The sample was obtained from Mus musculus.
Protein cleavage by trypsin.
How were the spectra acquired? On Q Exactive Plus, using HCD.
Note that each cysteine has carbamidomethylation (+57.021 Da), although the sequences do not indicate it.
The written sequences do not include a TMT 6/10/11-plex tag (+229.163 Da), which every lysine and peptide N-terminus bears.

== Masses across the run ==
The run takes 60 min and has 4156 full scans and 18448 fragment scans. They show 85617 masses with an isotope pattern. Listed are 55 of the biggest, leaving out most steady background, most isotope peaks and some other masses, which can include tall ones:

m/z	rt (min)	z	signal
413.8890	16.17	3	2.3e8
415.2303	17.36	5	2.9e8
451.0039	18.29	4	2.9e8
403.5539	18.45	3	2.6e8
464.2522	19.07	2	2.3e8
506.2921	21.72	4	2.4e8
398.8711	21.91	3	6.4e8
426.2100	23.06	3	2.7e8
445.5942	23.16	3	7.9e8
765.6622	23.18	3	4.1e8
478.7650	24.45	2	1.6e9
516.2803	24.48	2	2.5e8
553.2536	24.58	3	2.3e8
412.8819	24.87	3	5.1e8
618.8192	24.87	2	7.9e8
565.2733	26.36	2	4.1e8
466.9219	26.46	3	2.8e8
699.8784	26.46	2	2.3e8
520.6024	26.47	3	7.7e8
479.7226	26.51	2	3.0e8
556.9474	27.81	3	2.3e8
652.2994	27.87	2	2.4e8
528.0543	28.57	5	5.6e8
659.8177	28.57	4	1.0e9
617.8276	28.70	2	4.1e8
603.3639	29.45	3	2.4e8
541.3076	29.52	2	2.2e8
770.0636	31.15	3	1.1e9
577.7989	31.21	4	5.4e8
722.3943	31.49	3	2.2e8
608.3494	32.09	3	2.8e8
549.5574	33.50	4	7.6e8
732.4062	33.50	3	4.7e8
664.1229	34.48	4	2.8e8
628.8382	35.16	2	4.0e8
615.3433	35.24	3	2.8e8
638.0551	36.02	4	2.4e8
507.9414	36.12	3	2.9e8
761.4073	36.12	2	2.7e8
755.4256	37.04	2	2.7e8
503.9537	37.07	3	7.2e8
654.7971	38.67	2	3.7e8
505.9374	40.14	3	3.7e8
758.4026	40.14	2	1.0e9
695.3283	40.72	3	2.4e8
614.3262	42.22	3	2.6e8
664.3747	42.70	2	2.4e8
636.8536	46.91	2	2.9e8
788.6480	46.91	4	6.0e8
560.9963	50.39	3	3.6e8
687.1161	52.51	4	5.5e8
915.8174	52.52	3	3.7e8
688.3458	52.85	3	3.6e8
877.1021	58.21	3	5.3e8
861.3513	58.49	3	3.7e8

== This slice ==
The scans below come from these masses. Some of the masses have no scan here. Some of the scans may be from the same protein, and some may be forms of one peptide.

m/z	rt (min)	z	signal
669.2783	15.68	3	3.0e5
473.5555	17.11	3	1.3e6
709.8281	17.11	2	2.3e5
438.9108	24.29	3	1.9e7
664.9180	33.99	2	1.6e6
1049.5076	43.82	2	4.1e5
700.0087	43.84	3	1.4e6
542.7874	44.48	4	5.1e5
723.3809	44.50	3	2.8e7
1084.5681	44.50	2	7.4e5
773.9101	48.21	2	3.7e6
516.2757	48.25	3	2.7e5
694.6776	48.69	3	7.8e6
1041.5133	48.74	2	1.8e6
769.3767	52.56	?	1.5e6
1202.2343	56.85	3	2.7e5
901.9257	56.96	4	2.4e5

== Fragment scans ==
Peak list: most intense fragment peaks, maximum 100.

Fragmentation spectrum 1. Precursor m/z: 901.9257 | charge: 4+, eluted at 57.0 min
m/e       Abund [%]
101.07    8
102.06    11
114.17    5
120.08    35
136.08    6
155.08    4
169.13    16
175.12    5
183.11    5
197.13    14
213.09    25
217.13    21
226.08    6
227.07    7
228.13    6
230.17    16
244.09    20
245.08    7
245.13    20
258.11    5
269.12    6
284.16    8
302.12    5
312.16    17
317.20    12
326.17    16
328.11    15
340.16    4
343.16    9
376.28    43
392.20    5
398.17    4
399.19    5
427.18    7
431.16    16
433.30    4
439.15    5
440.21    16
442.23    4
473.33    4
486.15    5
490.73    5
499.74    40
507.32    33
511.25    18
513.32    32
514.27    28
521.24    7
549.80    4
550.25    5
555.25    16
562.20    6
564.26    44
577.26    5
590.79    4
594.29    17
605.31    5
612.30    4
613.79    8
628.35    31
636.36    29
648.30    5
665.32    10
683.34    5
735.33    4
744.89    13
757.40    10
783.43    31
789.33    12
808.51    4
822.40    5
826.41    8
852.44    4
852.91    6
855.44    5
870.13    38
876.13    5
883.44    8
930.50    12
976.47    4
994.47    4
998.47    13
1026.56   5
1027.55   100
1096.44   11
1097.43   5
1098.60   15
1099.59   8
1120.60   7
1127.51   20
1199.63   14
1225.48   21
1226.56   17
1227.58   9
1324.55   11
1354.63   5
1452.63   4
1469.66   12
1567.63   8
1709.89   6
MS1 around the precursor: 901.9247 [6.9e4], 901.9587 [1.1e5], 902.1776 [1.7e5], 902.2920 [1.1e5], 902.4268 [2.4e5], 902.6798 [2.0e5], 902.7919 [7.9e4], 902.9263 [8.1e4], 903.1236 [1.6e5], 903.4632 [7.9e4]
Fragment matches: y1 +K = 376.28, y2 +M = 507.32, y3 +E = 636.36, y4 +F = 783.43, y5 +F = 930.50, y6 +P = 1027.55, y6 2+ = 514.27, y7 +A = 1098.60, y7 2+ = 549.80, y8 +T = 1199.63, y13 = 1709.89, y13 2+ = 855.44, b1 +S = 317.20, b3 +PV = 513.32, b4 +D = 628.35, b5 +E = 757.40, b8 +S(+79.97)GD = 1096.44, b9 +E = 1225.48, b10 +V = 1324.55, b12 +QD = 1567.63, b6-H3PO4 = 826.41, b7-H3PO4 = 883.44, b8-H3PO4 = 998.47, b9-H3PO4 = 1127.51, b11-H3PO4 = 1354.63, b12-H3PO4 = 1469.66, int. PV-CO = 169.13, int. PV = 197.13, int. PF-CO = 217.13, int. DE-H2O = 227.07, int. VQ = 228.13, int. QD = 244.09, int. DE = 245.08, int. PF = 245.13, int. PVD = 312.16, int. PVE = 326.17, int. VQD = 343.16, int. PFF = 392.20, int. PVEN = 440.21, int. PVENA = 511.25, int. PFFE = 521.24, int. PVENAT = 612.30, immonium Q = 101.07, immonium E = 102.06, immonium F = 120.08, intact tag = 230.17
Match: SPVDES(+79.97)GDEVQDP(+15.99)DVPVENATAPFFEMK isolated at M+1 (highly likely); alternatively SPVDES(+79.97)GDEVQDPDVP(+15.99)VENATAPFFEMK isolated at M+1 (less likely)
The doubt is over which residue is modified.
Source protein: Palladin (Palld, Q9ET54)

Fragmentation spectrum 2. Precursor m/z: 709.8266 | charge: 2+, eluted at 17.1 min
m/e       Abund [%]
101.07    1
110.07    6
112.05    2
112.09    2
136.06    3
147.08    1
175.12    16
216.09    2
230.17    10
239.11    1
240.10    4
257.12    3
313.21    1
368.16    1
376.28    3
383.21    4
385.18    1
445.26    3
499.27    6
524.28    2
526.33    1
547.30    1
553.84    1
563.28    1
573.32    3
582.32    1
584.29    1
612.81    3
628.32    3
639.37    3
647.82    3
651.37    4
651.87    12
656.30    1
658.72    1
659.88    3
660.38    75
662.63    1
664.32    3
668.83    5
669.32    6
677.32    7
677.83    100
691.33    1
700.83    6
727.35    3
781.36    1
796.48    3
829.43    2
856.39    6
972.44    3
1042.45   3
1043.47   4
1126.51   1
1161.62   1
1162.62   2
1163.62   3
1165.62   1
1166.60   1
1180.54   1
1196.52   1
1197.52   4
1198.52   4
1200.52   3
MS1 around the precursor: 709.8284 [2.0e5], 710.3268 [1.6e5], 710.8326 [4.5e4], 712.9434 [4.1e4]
Fragment matches: y1 +R = 175.12, y3 +AH = 383.21, y6 +GSE = 656.30, y7 +A = 727.35, y8 +E = 856.39, y10 +AD = 1042.45, b3 +M(+15.99)AD = 563.28, b3-CH4SO = 499.27, b10-CH4SO = 1180.54, prec-CH4SO 2+ = 677.83, prec-H2O 2+ = 700.83, immonium H = 110.07, immonium R-NH3 = 112.09, intact tag = 230.17
Match: M(+15.99)ADEAGSEAHR (highly likely)
Source protein: Fibrinogen alpha chain (Fga, E9PV24)

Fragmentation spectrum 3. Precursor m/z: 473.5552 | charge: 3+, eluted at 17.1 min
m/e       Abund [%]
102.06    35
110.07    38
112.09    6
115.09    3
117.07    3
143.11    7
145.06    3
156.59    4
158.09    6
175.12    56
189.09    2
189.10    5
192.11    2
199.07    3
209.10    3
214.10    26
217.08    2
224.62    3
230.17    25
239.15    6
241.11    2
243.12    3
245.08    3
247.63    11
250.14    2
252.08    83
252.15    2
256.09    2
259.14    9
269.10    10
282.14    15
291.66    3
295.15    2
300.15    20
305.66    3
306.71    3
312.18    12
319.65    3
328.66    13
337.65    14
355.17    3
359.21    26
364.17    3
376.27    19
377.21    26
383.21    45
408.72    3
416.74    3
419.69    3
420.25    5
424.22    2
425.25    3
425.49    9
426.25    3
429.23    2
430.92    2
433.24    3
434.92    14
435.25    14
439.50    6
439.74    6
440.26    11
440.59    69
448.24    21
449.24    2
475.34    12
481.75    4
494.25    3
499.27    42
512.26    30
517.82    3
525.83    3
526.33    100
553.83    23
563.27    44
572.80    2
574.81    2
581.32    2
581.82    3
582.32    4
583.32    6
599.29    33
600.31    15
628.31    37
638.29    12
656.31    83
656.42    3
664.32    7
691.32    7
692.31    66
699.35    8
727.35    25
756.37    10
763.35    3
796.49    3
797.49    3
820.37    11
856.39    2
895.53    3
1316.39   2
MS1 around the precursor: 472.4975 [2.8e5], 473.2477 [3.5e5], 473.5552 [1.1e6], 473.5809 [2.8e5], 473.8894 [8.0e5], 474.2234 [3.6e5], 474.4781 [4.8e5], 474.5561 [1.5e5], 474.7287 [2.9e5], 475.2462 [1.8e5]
Same neutral mass as scan 2, at another charge and at about the same time. Shared peaks include that scan's b3, y1, y3, y6, y7 and y8.
Fragment matches: y1 +R = 175.12, y2 +H = 312.18, y2 2+ = 156.59, y3 +A = 383.21, y3 2+ = 192.11, y4 +E = 512.26, y5 +S = 599.29, y5 2+ = 300.15, y6 +G = 656.31, y6 2+ = 328.66, y7 +A = 727.35, y7 2+ = 364.17, y8 +E = 856.39, b1 +M(+15.99) = 377.21, b2 +A = 448.24, b3 +D = 563.27, b4 +E = 692.31, b5 +A = 763.35, b6 +G = 820.37, y1-NH3 = 158.09, y2-NH3 = 295.15, y4-H2O = 494.25, y4-H2O 2+ = 247.63, y6-H2O 2+ = 319.65, y7-H2O 2+ = 355.17, y8-H2O 2+ = 419.69, b3-CH4SO = 499.27, b4-CH4SO = 628.31, b5-CH4SO = 699.35, b6-CH4SO = 756.37, a2 = 420.25, a4 = 664.32, int. GS-CO = 117.07, int. GS = 145.06, int. SE-CO = 189.09, int. SE-H2O = 199.07, int. AH = 209.10, int. SE = 217.08, int. DE = 245.08, immonium E = 102.06, immonium H = 110.07, immonium R-NH3 = 112.09, intact tag = 230.17
Match: M(+15.99)ADEAGSEAHR (almost certain)
Source protein: Fibrinogen alpha chain (Fga, E9PV24)

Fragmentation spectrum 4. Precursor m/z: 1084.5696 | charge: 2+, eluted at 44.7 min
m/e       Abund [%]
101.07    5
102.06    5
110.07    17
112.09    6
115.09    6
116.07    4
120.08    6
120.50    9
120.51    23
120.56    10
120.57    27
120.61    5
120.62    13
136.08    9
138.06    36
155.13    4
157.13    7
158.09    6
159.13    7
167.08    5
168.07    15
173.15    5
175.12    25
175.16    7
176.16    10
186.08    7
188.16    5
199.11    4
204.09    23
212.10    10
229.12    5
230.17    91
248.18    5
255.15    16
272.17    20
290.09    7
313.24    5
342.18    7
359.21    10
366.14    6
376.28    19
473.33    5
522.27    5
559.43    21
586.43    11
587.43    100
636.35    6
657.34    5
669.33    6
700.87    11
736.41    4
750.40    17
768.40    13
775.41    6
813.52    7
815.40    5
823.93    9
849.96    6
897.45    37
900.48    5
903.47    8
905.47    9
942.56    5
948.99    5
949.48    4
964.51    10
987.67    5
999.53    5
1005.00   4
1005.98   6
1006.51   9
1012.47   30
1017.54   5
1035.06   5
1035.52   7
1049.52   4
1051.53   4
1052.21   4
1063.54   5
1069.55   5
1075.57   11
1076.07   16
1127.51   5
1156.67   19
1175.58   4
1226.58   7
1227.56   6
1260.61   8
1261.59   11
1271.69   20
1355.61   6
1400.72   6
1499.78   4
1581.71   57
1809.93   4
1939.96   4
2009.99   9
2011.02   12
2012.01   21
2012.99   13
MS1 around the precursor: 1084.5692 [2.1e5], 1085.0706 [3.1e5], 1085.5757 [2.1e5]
Fragment matches: y1 +R = 175.12, y2 +P = 272.17, y3 +S = 359.21, y4 +Y = 522.27, y5 +F = 669.33, y6 +V = 768.40, y7 +E = 897.45, y8 +D = 1012.47, y9 +D = 1127.51, y10 +V = 1226.58, y11 +E = 1355.61, y13 +PE = 1581.71, b1 +K = 587.43, b3 +PE = 813.52, b4 +E = 942.56, b6 +VD = 1156.67, b7 +D = 1271.69, b7 2+ = 636.35, b8 +E = 1400.72, b8 2+ = 700.87, b9 +V = 1499.78, b9 2+ = 750.40, b10 2+ +F = 823.93, b11 +Y = 1809.93, b11 2+ = 905.47, b12 2+ +S = 948.99, y1-NH3 = 158.09, y2-NH3 = 255.15, y3-NH3 = 342.18, a1 = 559.43, prec-H2O 2+ = 1075.57, prec-NH3 2+ = 1076.07, int. EV = 229.12, immonium E = 102.06, immonium R-NH3 = 112.09, immonium F = 120.08, immonium Y = 136.08, intact tag = 230.17
Match: KPEEVDDEVFYSPR (almost certain)
Source protein: Ornithine transcarbamylase, mitochondrial (Otc, P11725)

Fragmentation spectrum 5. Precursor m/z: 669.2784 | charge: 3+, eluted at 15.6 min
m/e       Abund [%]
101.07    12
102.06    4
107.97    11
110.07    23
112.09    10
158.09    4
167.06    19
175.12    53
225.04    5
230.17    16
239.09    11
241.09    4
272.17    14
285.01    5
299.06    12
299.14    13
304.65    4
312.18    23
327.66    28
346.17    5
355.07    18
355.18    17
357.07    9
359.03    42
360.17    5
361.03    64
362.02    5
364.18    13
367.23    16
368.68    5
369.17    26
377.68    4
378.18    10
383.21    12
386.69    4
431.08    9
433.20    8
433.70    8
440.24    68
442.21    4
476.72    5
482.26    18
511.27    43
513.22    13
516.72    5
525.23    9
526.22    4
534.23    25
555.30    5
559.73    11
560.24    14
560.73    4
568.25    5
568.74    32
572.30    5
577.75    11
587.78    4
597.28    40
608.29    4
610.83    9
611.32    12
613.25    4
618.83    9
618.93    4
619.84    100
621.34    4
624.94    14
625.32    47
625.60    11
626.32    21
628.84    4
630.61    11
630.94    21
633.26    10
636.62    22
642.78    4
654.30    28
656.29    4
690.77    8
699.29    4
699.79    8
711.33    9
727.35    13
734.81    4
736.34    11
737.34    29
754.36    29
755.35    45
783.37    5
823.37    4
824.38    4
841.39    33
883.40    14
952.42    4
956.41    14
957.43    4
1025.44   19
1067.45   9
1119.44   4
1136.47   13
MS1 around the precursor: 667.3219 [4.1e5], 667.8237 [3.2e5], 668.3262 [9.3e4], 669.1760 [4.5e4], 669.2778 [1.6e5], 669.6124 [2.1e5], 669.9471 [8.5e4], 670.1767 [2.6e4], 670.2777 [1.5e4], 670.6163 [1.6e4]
Fragment matches: y1 +R = 175.12, y2 +H = 312.18, y3 +A = 383.21, y4 +G = 440.24, y5 +A = 511.27, y7 +EN = 754.36, y7 2+ = 377.68, y8 +S = 841.39, y9 +D = 956.41, b1 +H = 367.23, b2 +D = 482.26, b3 +D = 597.28, b3 2+ = 299.14, b4 +G = 654.30, b4 2+ = 327.66, b5 +T = 755.35, b5 2+ = 378.18, b6 +Q = 883.40, b6 2+ = 442.21, y1-NH3 = 158.09, y6-NH3 = 608.29, y6-NH3 2+ = 304.65, y7-H2O 2+ = 368.68, y8-H2O = 823.37, y10-H3PO4 = 1025.44, y10-H3PO4 2+ = 513.22, y13-H3PO4 2+ = 656.29, b5-H2O = 737.34, b5-H2O 2+ = 369.17, b6-H2O 2+ = 433.20, b7-H3PO4 = 952.42, b7-H3PO4 2+ = 476.72, b8-H3PO4 2+ = 534.23, b9-H3PO4 2+ = 577.75, b11-H3PO4 2+ = 699.29, b12-H3PO4 2+ = 734.81, a5 = 727.35, prec-H3PO4 3+ = 636.62, immonium Q = 101.07, immonium E = 102.06, immonium H = 110.07, immonium R-NH3 = 112.09, intact tag = 230.17, b6-H2O 2+ isotope = 433.70, y8-H2O isotope = 824.38
Match: HDDGTQS(+79.97)DSENAGAHR (almost certain)
Source protein: Centrosomal protein of 170 kDa (Cep170, Q6A065)

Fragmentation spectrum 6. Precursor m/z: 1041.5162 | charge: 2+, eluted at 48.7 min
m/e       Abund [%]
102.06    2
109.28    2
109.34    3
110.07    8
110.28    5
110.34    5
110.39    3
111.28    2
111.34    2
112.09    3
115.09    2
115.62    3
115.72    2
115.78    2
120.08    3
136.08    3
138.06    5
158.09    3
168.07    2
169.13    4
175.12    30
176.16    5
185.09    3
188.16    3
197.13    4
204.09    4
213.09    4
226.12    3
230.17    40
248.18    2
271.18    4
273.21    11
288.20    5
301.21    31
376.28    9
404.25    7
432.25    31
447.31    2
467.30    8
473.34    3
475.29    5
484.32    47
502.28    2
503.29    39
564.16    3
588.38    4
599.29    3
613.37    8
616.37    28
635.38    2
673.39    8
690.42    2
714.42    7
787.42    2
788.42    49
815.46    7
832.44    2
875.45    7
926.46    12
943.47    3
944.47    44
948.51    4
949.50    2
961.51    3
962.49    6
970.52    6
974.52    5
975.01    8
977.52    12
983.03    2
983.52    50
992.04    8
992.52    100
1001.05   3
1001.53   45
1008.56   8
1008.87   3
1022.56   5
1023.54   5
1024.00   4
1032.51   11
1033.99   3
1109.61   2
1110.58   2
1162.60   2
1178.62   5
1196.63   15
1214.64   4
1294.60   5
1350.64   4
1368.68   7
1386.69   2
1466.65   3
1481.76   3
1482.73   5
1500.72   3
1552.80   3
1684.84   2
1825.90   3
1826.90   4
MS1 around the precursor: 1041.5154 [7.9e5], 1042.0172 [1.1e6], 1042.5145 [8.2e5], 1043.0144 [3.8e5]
Fragment matches: y1 +R = 175.12, y2 +L = 288.20, y4 +PV = 484.32, y5 +E = 613.37, y6 +T = 714.42, y7 +T = 815.46, y11 = 1294.60, y13 +GD = 1466.65, b1 +A = 301.21, b2 +M = 432.25, b3 +A = 503.29, b4 +L = 616.37, b5 +G = 673.39, b6 +D = 788.42, b7 +S = 875.45, y1-NH3 = 158.09, y2-NH3 = 271.18, y4-NH3 = 467.30, y9-H2O = 1022.56, y11-H3PO4 = 1196.63, y13-H3PO4 = 1368.68, y14-H3PO4 = 1481.76, y15-H3PO4 = 1552.80, b8-H3PO4 = 944.47, b13-H3PO4 = 1500.72, a1 = 273.21, a2 = 404.25, a3 = 475.29, prec-H3PO4 2+ = 992.52, prec-H2O 2+ = 1032.51, int. PV-CO = 169.13, int. PV = 197.13, int. PQ = 226.12, immonium E = 102.06, immonium R-NH3 = 112.09, intact tag = 230.17
Match: AMALGDSS(+79.97)PQTTEPVLR (highly likely)
Source protein: Z-DNA-binding protein 1 (Zbp1, Q9QY24)

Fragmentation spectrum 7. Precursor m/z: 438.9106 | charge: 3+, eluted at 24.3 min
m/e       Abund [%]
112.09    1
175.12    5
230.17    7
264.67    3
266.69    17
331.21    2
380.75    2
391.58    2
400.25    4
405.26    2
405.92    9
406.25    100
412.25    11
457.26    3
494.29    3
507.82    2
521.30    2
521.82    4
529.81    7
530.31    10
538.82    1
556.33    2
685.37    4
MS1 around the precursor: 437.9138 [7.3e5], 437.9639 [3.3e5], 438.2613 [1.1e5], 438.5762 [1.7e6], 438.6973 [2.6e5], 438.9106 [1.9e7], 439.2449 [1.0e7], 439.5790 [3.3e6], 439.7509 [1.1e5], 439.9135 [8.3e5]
Fragment matches: y1 +R = 175.12, y2 2+ +K = 266.69, y4 2+ +VE = 380.75, b1 +T = 331.21, b3-H3PO4 = 457.26, b4-H3PO4 = 556.33, b5-H3PO4 = 685.37, b6-H3PO4 2+ = 521.82, prec-H3PO4 3+ = 406.25, immonium R-NH3 = 112.09, intact tag = 230.17
Match: TGS(+79.97)VEKR (about even); alternatively T(+79.97)GSVEKR (about even)
The doubt is over which residue is modified.
Source protein: Pre-mRNA-splicing factor 38B (Prpf38b, Q80SY5)

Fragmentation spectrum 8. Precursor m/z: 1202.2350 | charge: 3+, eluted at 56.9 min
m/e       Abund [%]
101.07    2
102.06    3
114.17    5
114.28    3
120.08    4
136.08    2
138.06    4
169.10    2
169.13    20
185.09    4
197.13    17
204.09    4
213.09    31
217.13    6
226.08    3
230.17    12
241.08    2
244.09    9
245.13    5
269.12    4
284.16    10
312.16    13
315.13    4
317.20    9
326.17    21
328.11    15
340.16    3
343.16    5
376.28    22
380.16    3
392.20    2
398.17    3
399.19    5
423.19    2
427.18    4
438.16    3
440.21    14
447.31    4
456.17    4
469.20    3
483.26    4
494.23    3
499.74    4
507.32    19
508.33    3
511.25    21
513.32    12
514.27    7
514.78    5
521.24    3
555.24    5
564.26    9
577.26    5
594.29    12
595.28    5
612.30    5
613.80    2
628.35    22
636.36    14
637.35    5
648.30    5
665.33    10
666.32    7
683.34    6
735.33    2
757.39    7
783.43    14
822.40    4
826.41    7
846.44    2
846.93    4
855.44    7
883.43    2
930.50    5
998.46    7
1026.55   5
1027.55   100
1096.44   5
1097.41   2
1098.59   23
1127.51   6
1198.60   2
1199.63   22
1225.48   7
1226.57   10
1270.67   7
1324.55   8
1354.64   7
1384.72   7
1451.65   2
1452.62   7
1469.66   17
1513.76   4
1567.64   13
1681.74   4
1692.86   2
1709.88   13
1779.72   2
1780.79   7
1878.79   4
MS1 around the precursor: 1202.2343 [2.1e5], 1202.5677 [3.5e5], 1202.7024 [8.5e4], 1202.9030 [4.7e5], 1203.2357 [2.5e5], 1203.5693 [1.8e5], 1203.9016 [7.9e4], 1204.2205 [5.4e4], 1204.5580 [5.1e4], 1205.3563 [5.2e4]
Fragment matches: y1 +K = 376.28, y2 +M = 507.32, y3 +E = 636.36, y4 +F = 783.43, y5 +F = 930.50, y6 +P = 1027.55, y7 +A = 1098.59, y8 +T = 1199.63, y9 +A = 1270.67, y10 +N = 1384.72, y11 +E = 1513.76, b1 +S = 317.20, b3 +PV = 513.32, b4 +D = 628.35, b5 +E = 757.39, b8 +S(+79.97)GD = 1096.44, b9 +E = 1225.48, b10 +V = 1324.55, b11 +Q = 1452.62, b12 +D = 1567.64, b14 +PD = 1779.72, b15 +V = 1878.79, b6-H3PO4 = 826.41, b7-H3PO4 = 883.43, b8-H3PO4 = 998.46, b9-H3PO4 = 1127.51, b10-H3PO4 = 1226.57, b11-H3PO4 = 1354.64, b12-H3PO4 = 1469.66, b14-H3PO4 = 1681.74, int. AP = 169.10, int. PV-CO = 169.13, int. DP-CO = 185.09, int. PV = 197.13, int. DP = 213.09, int. PF-CO = 217.13, int. QD = 244.09, int. PF = 245.13, int. PVD = 312.16, int. ENA = 315.13, int. DPD = 328.11, int. VQD = 343.16, int. PFF = 392.20, int. DPDV = 427.18, int. VQDP = 440.21, int. QDPD = 456.17, int. PFFE = 521.24, immonium Q = 101.07, immonium E = 102.06, immonium F = 120.08, intact tag = 230.17
Match: SPVDES(+79.97)GDEVQDPDVP(+15.99)VENATAPFFEMK isolated at M+1 (highly likely); alternatively SPVDES(+79.97)GDEVQDP(+15.99)DVPVENATAPFFEMK isolated at M+1 (less likely)
The doubt is over which residue is modified.
Source protein: Palladin (Palld, Q9ET54)

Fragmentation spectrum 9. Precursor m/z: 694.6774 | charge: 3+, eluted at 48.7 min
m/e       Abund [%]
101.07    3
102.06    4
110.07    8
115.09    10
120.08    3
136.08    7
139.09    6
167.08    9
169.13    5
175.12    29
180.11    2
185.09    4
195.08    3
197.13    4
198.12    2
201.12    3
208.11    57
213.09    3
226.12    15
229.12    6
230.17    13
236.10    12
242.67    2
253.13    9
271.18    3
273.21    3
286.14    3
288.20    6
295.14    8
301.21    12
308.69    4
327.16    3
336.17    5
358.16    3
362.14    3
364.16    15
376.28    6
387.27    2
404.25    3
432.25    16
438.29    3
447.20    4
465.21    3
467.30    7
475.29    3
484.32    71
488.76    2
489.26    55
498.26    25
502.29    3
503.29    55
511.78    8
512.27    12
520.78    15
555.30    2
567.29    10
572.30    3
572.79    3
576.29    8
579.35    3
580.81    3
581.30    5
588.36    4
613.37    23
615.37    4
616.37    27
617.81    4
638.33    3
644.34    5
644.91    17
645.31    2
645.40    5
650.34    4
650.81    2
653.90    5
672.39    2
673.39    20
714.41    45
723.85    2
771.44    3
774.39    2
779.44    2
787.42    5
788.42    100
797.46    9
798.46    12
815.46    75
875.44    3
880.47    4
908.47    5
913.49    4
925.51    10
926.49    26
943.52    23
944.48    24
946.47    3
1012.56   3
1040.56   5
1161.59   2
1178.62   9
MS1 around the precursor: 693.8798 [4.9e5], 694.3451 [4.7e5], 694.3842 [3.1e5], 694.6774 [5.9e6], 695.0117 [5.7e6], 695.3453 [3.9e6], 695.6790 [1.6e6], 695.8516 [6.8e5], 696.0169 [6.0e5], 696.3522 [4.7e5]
The same neutral mass as scan 6, in a different charge state and at about the same time. Shared peaks include that scan's b6, b7, y1, y2, y4, y5, y6 and y7.
Fragment matches: y1 +R = 175.12, y2 +L = 288.20, y3 +V = 387.27, y4 +P = 484.32, y4 2+ = 242.67, y5 +E = 613.37, y6 +T = 714.41, y7 +T = 815.46, y8 +Q = 943.52, b1 +A = 301.21, b2 +M = 432.25, b3 +A = 503.29, b4 +L = 616.37, b5 +G = 673.39, b6 +D = 788.42, b7 +S = 875.44, y2-NH3 = 271.18, y4-NH3 = 467.30, y7-H2O = 797.46, y8-H2O = 925.51, y8-NH3 = 926.49, y10-H3PO4 2+ = 555.30, a1 = 273.21, a2 = 404.25, a3 = 475.29, a5 = 645.40, int. PV-CO = 169.13, int. PV = 197.13, int. PQ-CO = 198.12, int. PQ = 226.12, int. LGD = 286.14, int. PQT = 327.16, immonium Q = 101.07, immonium E = 102.06, intact tag = 230.17
Match: AMALGDSS(+79.97)PQTTEPVLR (almost certain)
Source protein: Z-DNA-binding protein 1 (Zbp1, Q9QY24)

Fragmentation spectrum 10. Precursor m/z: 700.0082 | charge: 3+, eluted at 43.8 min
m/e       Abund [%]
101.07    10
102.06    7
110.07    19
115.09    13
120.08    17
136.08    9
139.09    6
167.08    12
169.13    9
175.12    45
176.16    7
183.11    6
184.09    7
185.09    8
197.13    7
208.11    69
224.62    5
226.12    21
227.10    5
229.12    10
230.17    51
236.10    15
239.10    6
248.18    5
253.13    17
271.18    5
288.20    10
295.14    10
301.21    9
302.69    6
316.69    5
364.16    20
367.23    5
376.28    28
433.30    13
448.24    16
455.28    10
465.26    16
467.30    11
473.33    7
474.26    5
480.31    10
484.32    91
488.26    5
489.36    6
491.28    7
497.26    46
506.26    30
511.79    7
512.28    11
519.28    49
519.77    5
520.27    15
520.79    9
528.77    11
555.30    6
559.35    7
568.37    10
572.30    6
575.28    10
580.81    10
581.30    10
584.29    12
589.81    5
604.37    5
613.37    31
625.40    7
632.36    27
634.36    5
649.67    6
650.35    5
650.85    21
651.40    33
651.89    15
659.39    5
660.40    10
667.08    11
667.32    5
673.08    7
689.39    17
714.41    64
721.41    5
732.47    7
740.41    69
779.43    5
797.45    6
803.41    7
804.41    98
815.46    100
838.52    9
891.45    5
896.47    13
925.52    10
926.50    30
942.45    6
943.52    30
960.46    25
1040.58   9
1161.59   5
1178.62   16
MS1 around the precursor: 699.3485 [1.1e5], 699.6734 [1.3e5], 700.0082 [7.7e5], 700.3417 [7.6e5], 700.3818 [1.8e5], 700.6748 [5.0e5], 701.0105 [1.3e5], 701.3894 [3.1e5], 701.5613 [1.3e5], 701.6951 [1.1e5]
Relative to scan 6, this peptide measures about 15.98 Da heavier. Shared peaks include that scan's b1, y1, y2, y4, y5, y6 and y7. Shifted by that mass: that scan's b2 to 448.24, b3 to 519.28, b4 to 632.36, b5 to 689.39, b6 to 804.41.
Fragment matches: y1 +R = 175.12, y2 +L = 288.20, y4 +PV = 484.32, y5 +E = 613.37, y6 +T = 714.41, y7 +T = 815.46, y8 +Q = 943.52, y9 +P = 1040.58, y9 2+ = 520.79, b1 +A = 301.21, b2 +M(+15.99) = 448.24, b3 +A = 519.28, b4 +L = 632.36, b5 +G = 689.39, b6 +D = 804.41, b7 +S = 891.45, y2-NH3 = 271.18, y4-NH3 = 467.30, y7-H2O = 797.45, y8-H2O = 925.52, y8-NH3 = 926.50, y9-H2O 2+ = 511.79, y9-NH3 2+ = 512.28, y10-H3PO4 2+ = 555.30, b3-CH4SO = 455.28, b4-CH4SO = 568.37, b6-CH4SO = 740.41, b8-H3PO4 = 960.46, a3 = 491.28, a4 = 604.37, int. PV-CO = 169.13, int. PV = 197.13, int. PQ = 226.12, int. EP = 227.10, immonium Q = 101.07, immonium E = 102.06, intact tag = 230.17
Match: AM(+15.99)ALGDSS(+79.97)PQTTEPVLR (almost certain)
Source protein: Z-DNA-binding protein 1 (Zbp1, Q9QY24)

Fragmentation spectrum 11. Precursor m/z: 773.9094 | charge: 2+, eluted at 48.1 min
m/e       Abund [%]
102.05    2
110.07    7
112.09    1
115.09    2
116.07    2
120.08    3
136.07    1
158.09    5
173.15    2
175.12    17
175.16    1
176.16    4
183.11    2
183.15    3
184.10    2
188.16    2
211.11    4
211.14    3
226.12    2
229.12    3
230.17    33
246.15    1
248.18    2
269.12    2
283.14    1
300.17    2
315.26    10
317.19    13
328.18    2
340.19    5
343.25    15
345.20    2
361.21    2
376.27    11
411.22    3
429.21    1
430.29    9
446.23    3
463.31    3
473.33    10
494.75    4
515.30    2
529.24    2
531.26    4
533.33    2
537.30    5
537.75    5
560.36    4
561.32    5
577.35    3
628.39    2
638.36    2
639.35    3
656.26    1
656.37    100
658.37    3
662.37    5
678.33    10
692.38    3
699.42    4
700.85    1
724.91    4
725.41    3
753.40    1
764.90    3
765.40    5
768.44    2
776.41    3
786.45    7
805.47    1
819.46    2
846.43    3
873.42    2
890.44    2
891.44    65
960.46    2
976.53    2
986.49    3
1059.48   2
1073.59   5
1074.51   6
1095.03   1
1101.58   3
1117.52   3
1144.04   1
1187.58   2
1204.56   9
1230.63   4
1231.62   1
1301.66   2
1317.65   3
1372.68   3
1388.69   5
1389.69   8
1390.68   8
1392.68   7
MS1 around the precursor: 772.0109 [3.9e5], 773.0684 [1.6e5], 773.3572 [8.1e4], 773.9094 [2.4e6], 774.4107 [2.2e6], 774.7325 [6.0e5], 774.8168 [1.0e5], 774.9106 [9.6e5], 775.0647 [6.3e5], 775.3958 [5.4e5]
Fragment matches: y1 +R = 175.12, y2 +A = 246.15, y3 +A = 317.19, y4 +E = 446.23, y6 +PL = 656.37, y9 +TND = 986.49, y10 +M = 1117.52, y11 +S = 1204.56, b1 +L = 343.25, b2 +S = 430.29, b3 +M = 561.32, b4 +T = 662.37, b5 +N = 776.41, b6 +D = 891.44, b8 +PL = 1101.58, b9 +E = 1230.63, b10 +A = 1301.66, b11 +A = 1372.68, y1-NH3 = 158.09, y3-NH3 = 300.17, y4-NH3 = 429.21, y6-H2O = 638.36, y6-NH3 = 639.35, y7-H2O = 753.40, b6-H2O = 873.42, a1 = 315.26, a3 = 533.33, prec-H2O 2+ = 764.90, prec-NH3 2+ = 765.40, int. PL-CO = 183.15, int. PL = 211.14, int. PLEA = 411.22, immonium E = 102.05, immonium R-NH3 = 112.09, intact tag = 230.17
Match: LSMTNDPLEAAR (almost certain)
Source protein: Ornithine transcarbamylase, mitochondrial (Otc, P11725)

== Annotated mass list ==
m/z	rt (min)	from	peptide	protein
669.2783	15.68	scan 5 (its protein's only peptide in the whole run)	HDDGTQS(+79.97)DSENAGAHR	Cep170 (rests on one peptide)
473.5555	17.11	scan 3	M(+15.99)ADEAGSEAHR	Fga
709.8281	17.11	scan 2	M(+15.99)ADEAGSEAHR	Fga
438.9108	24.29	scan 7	TGS(+79.97)VEKR (site uncertain)	Prpf38b
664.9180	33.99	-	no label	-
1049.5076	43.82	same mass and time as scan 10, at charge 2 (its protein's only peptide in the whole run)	AM(+15.99)ALGDSS(+79.97)PQTTEPVLR	Zbp1 (rests on one peptide)
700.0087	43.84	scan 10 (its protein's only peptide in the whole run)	AM(+15.99)ALGDSS(+79.97)PQTTEPVLR	Zbp1 (rests on one peptide)
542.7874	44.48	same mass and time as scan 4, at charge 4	KPEEVDDEVFYSPR	Otc
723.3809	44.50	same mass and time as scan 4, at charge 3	KPEEVDDEVFYSPR	Otc
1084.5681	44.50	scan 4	KPEEVDDEVFYSPR	Otc
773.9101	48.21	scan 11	LSMTNDPLEAAR	Otc
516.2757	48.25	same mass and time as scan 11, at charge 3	LSMTNDPLEAAR	Otc
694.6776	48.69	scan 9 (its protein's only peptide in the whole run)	AMALGDSS(+79.97)PQTTEPVLR	Zbp1 (rests on one peptide)
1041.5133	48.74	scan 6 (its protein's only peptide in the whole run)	AMALGDSS(+79.97)PQTTEPVLR	Zbp1 (rests on one peptide)
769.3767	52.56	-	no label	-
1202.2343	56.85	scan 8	SPVDES(+79.97)GDEVQDPDVP(+15.99)VENATAPFFEMK isolated at M+1 (site uncertain)	Palld
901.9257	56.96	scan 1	SPVDES(+79.97)GDEVQDP(+15.99)DVPVENATAPFFEMK isolated at M+1 (site uncertain)	Palld

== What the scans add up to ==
- Scans 4 and 11: 2 peptides of Ornithine transcarbamylase, mitochondrial (Otc, P11725). These scans cover residues 244-255 and 307-320 of its 354 residues.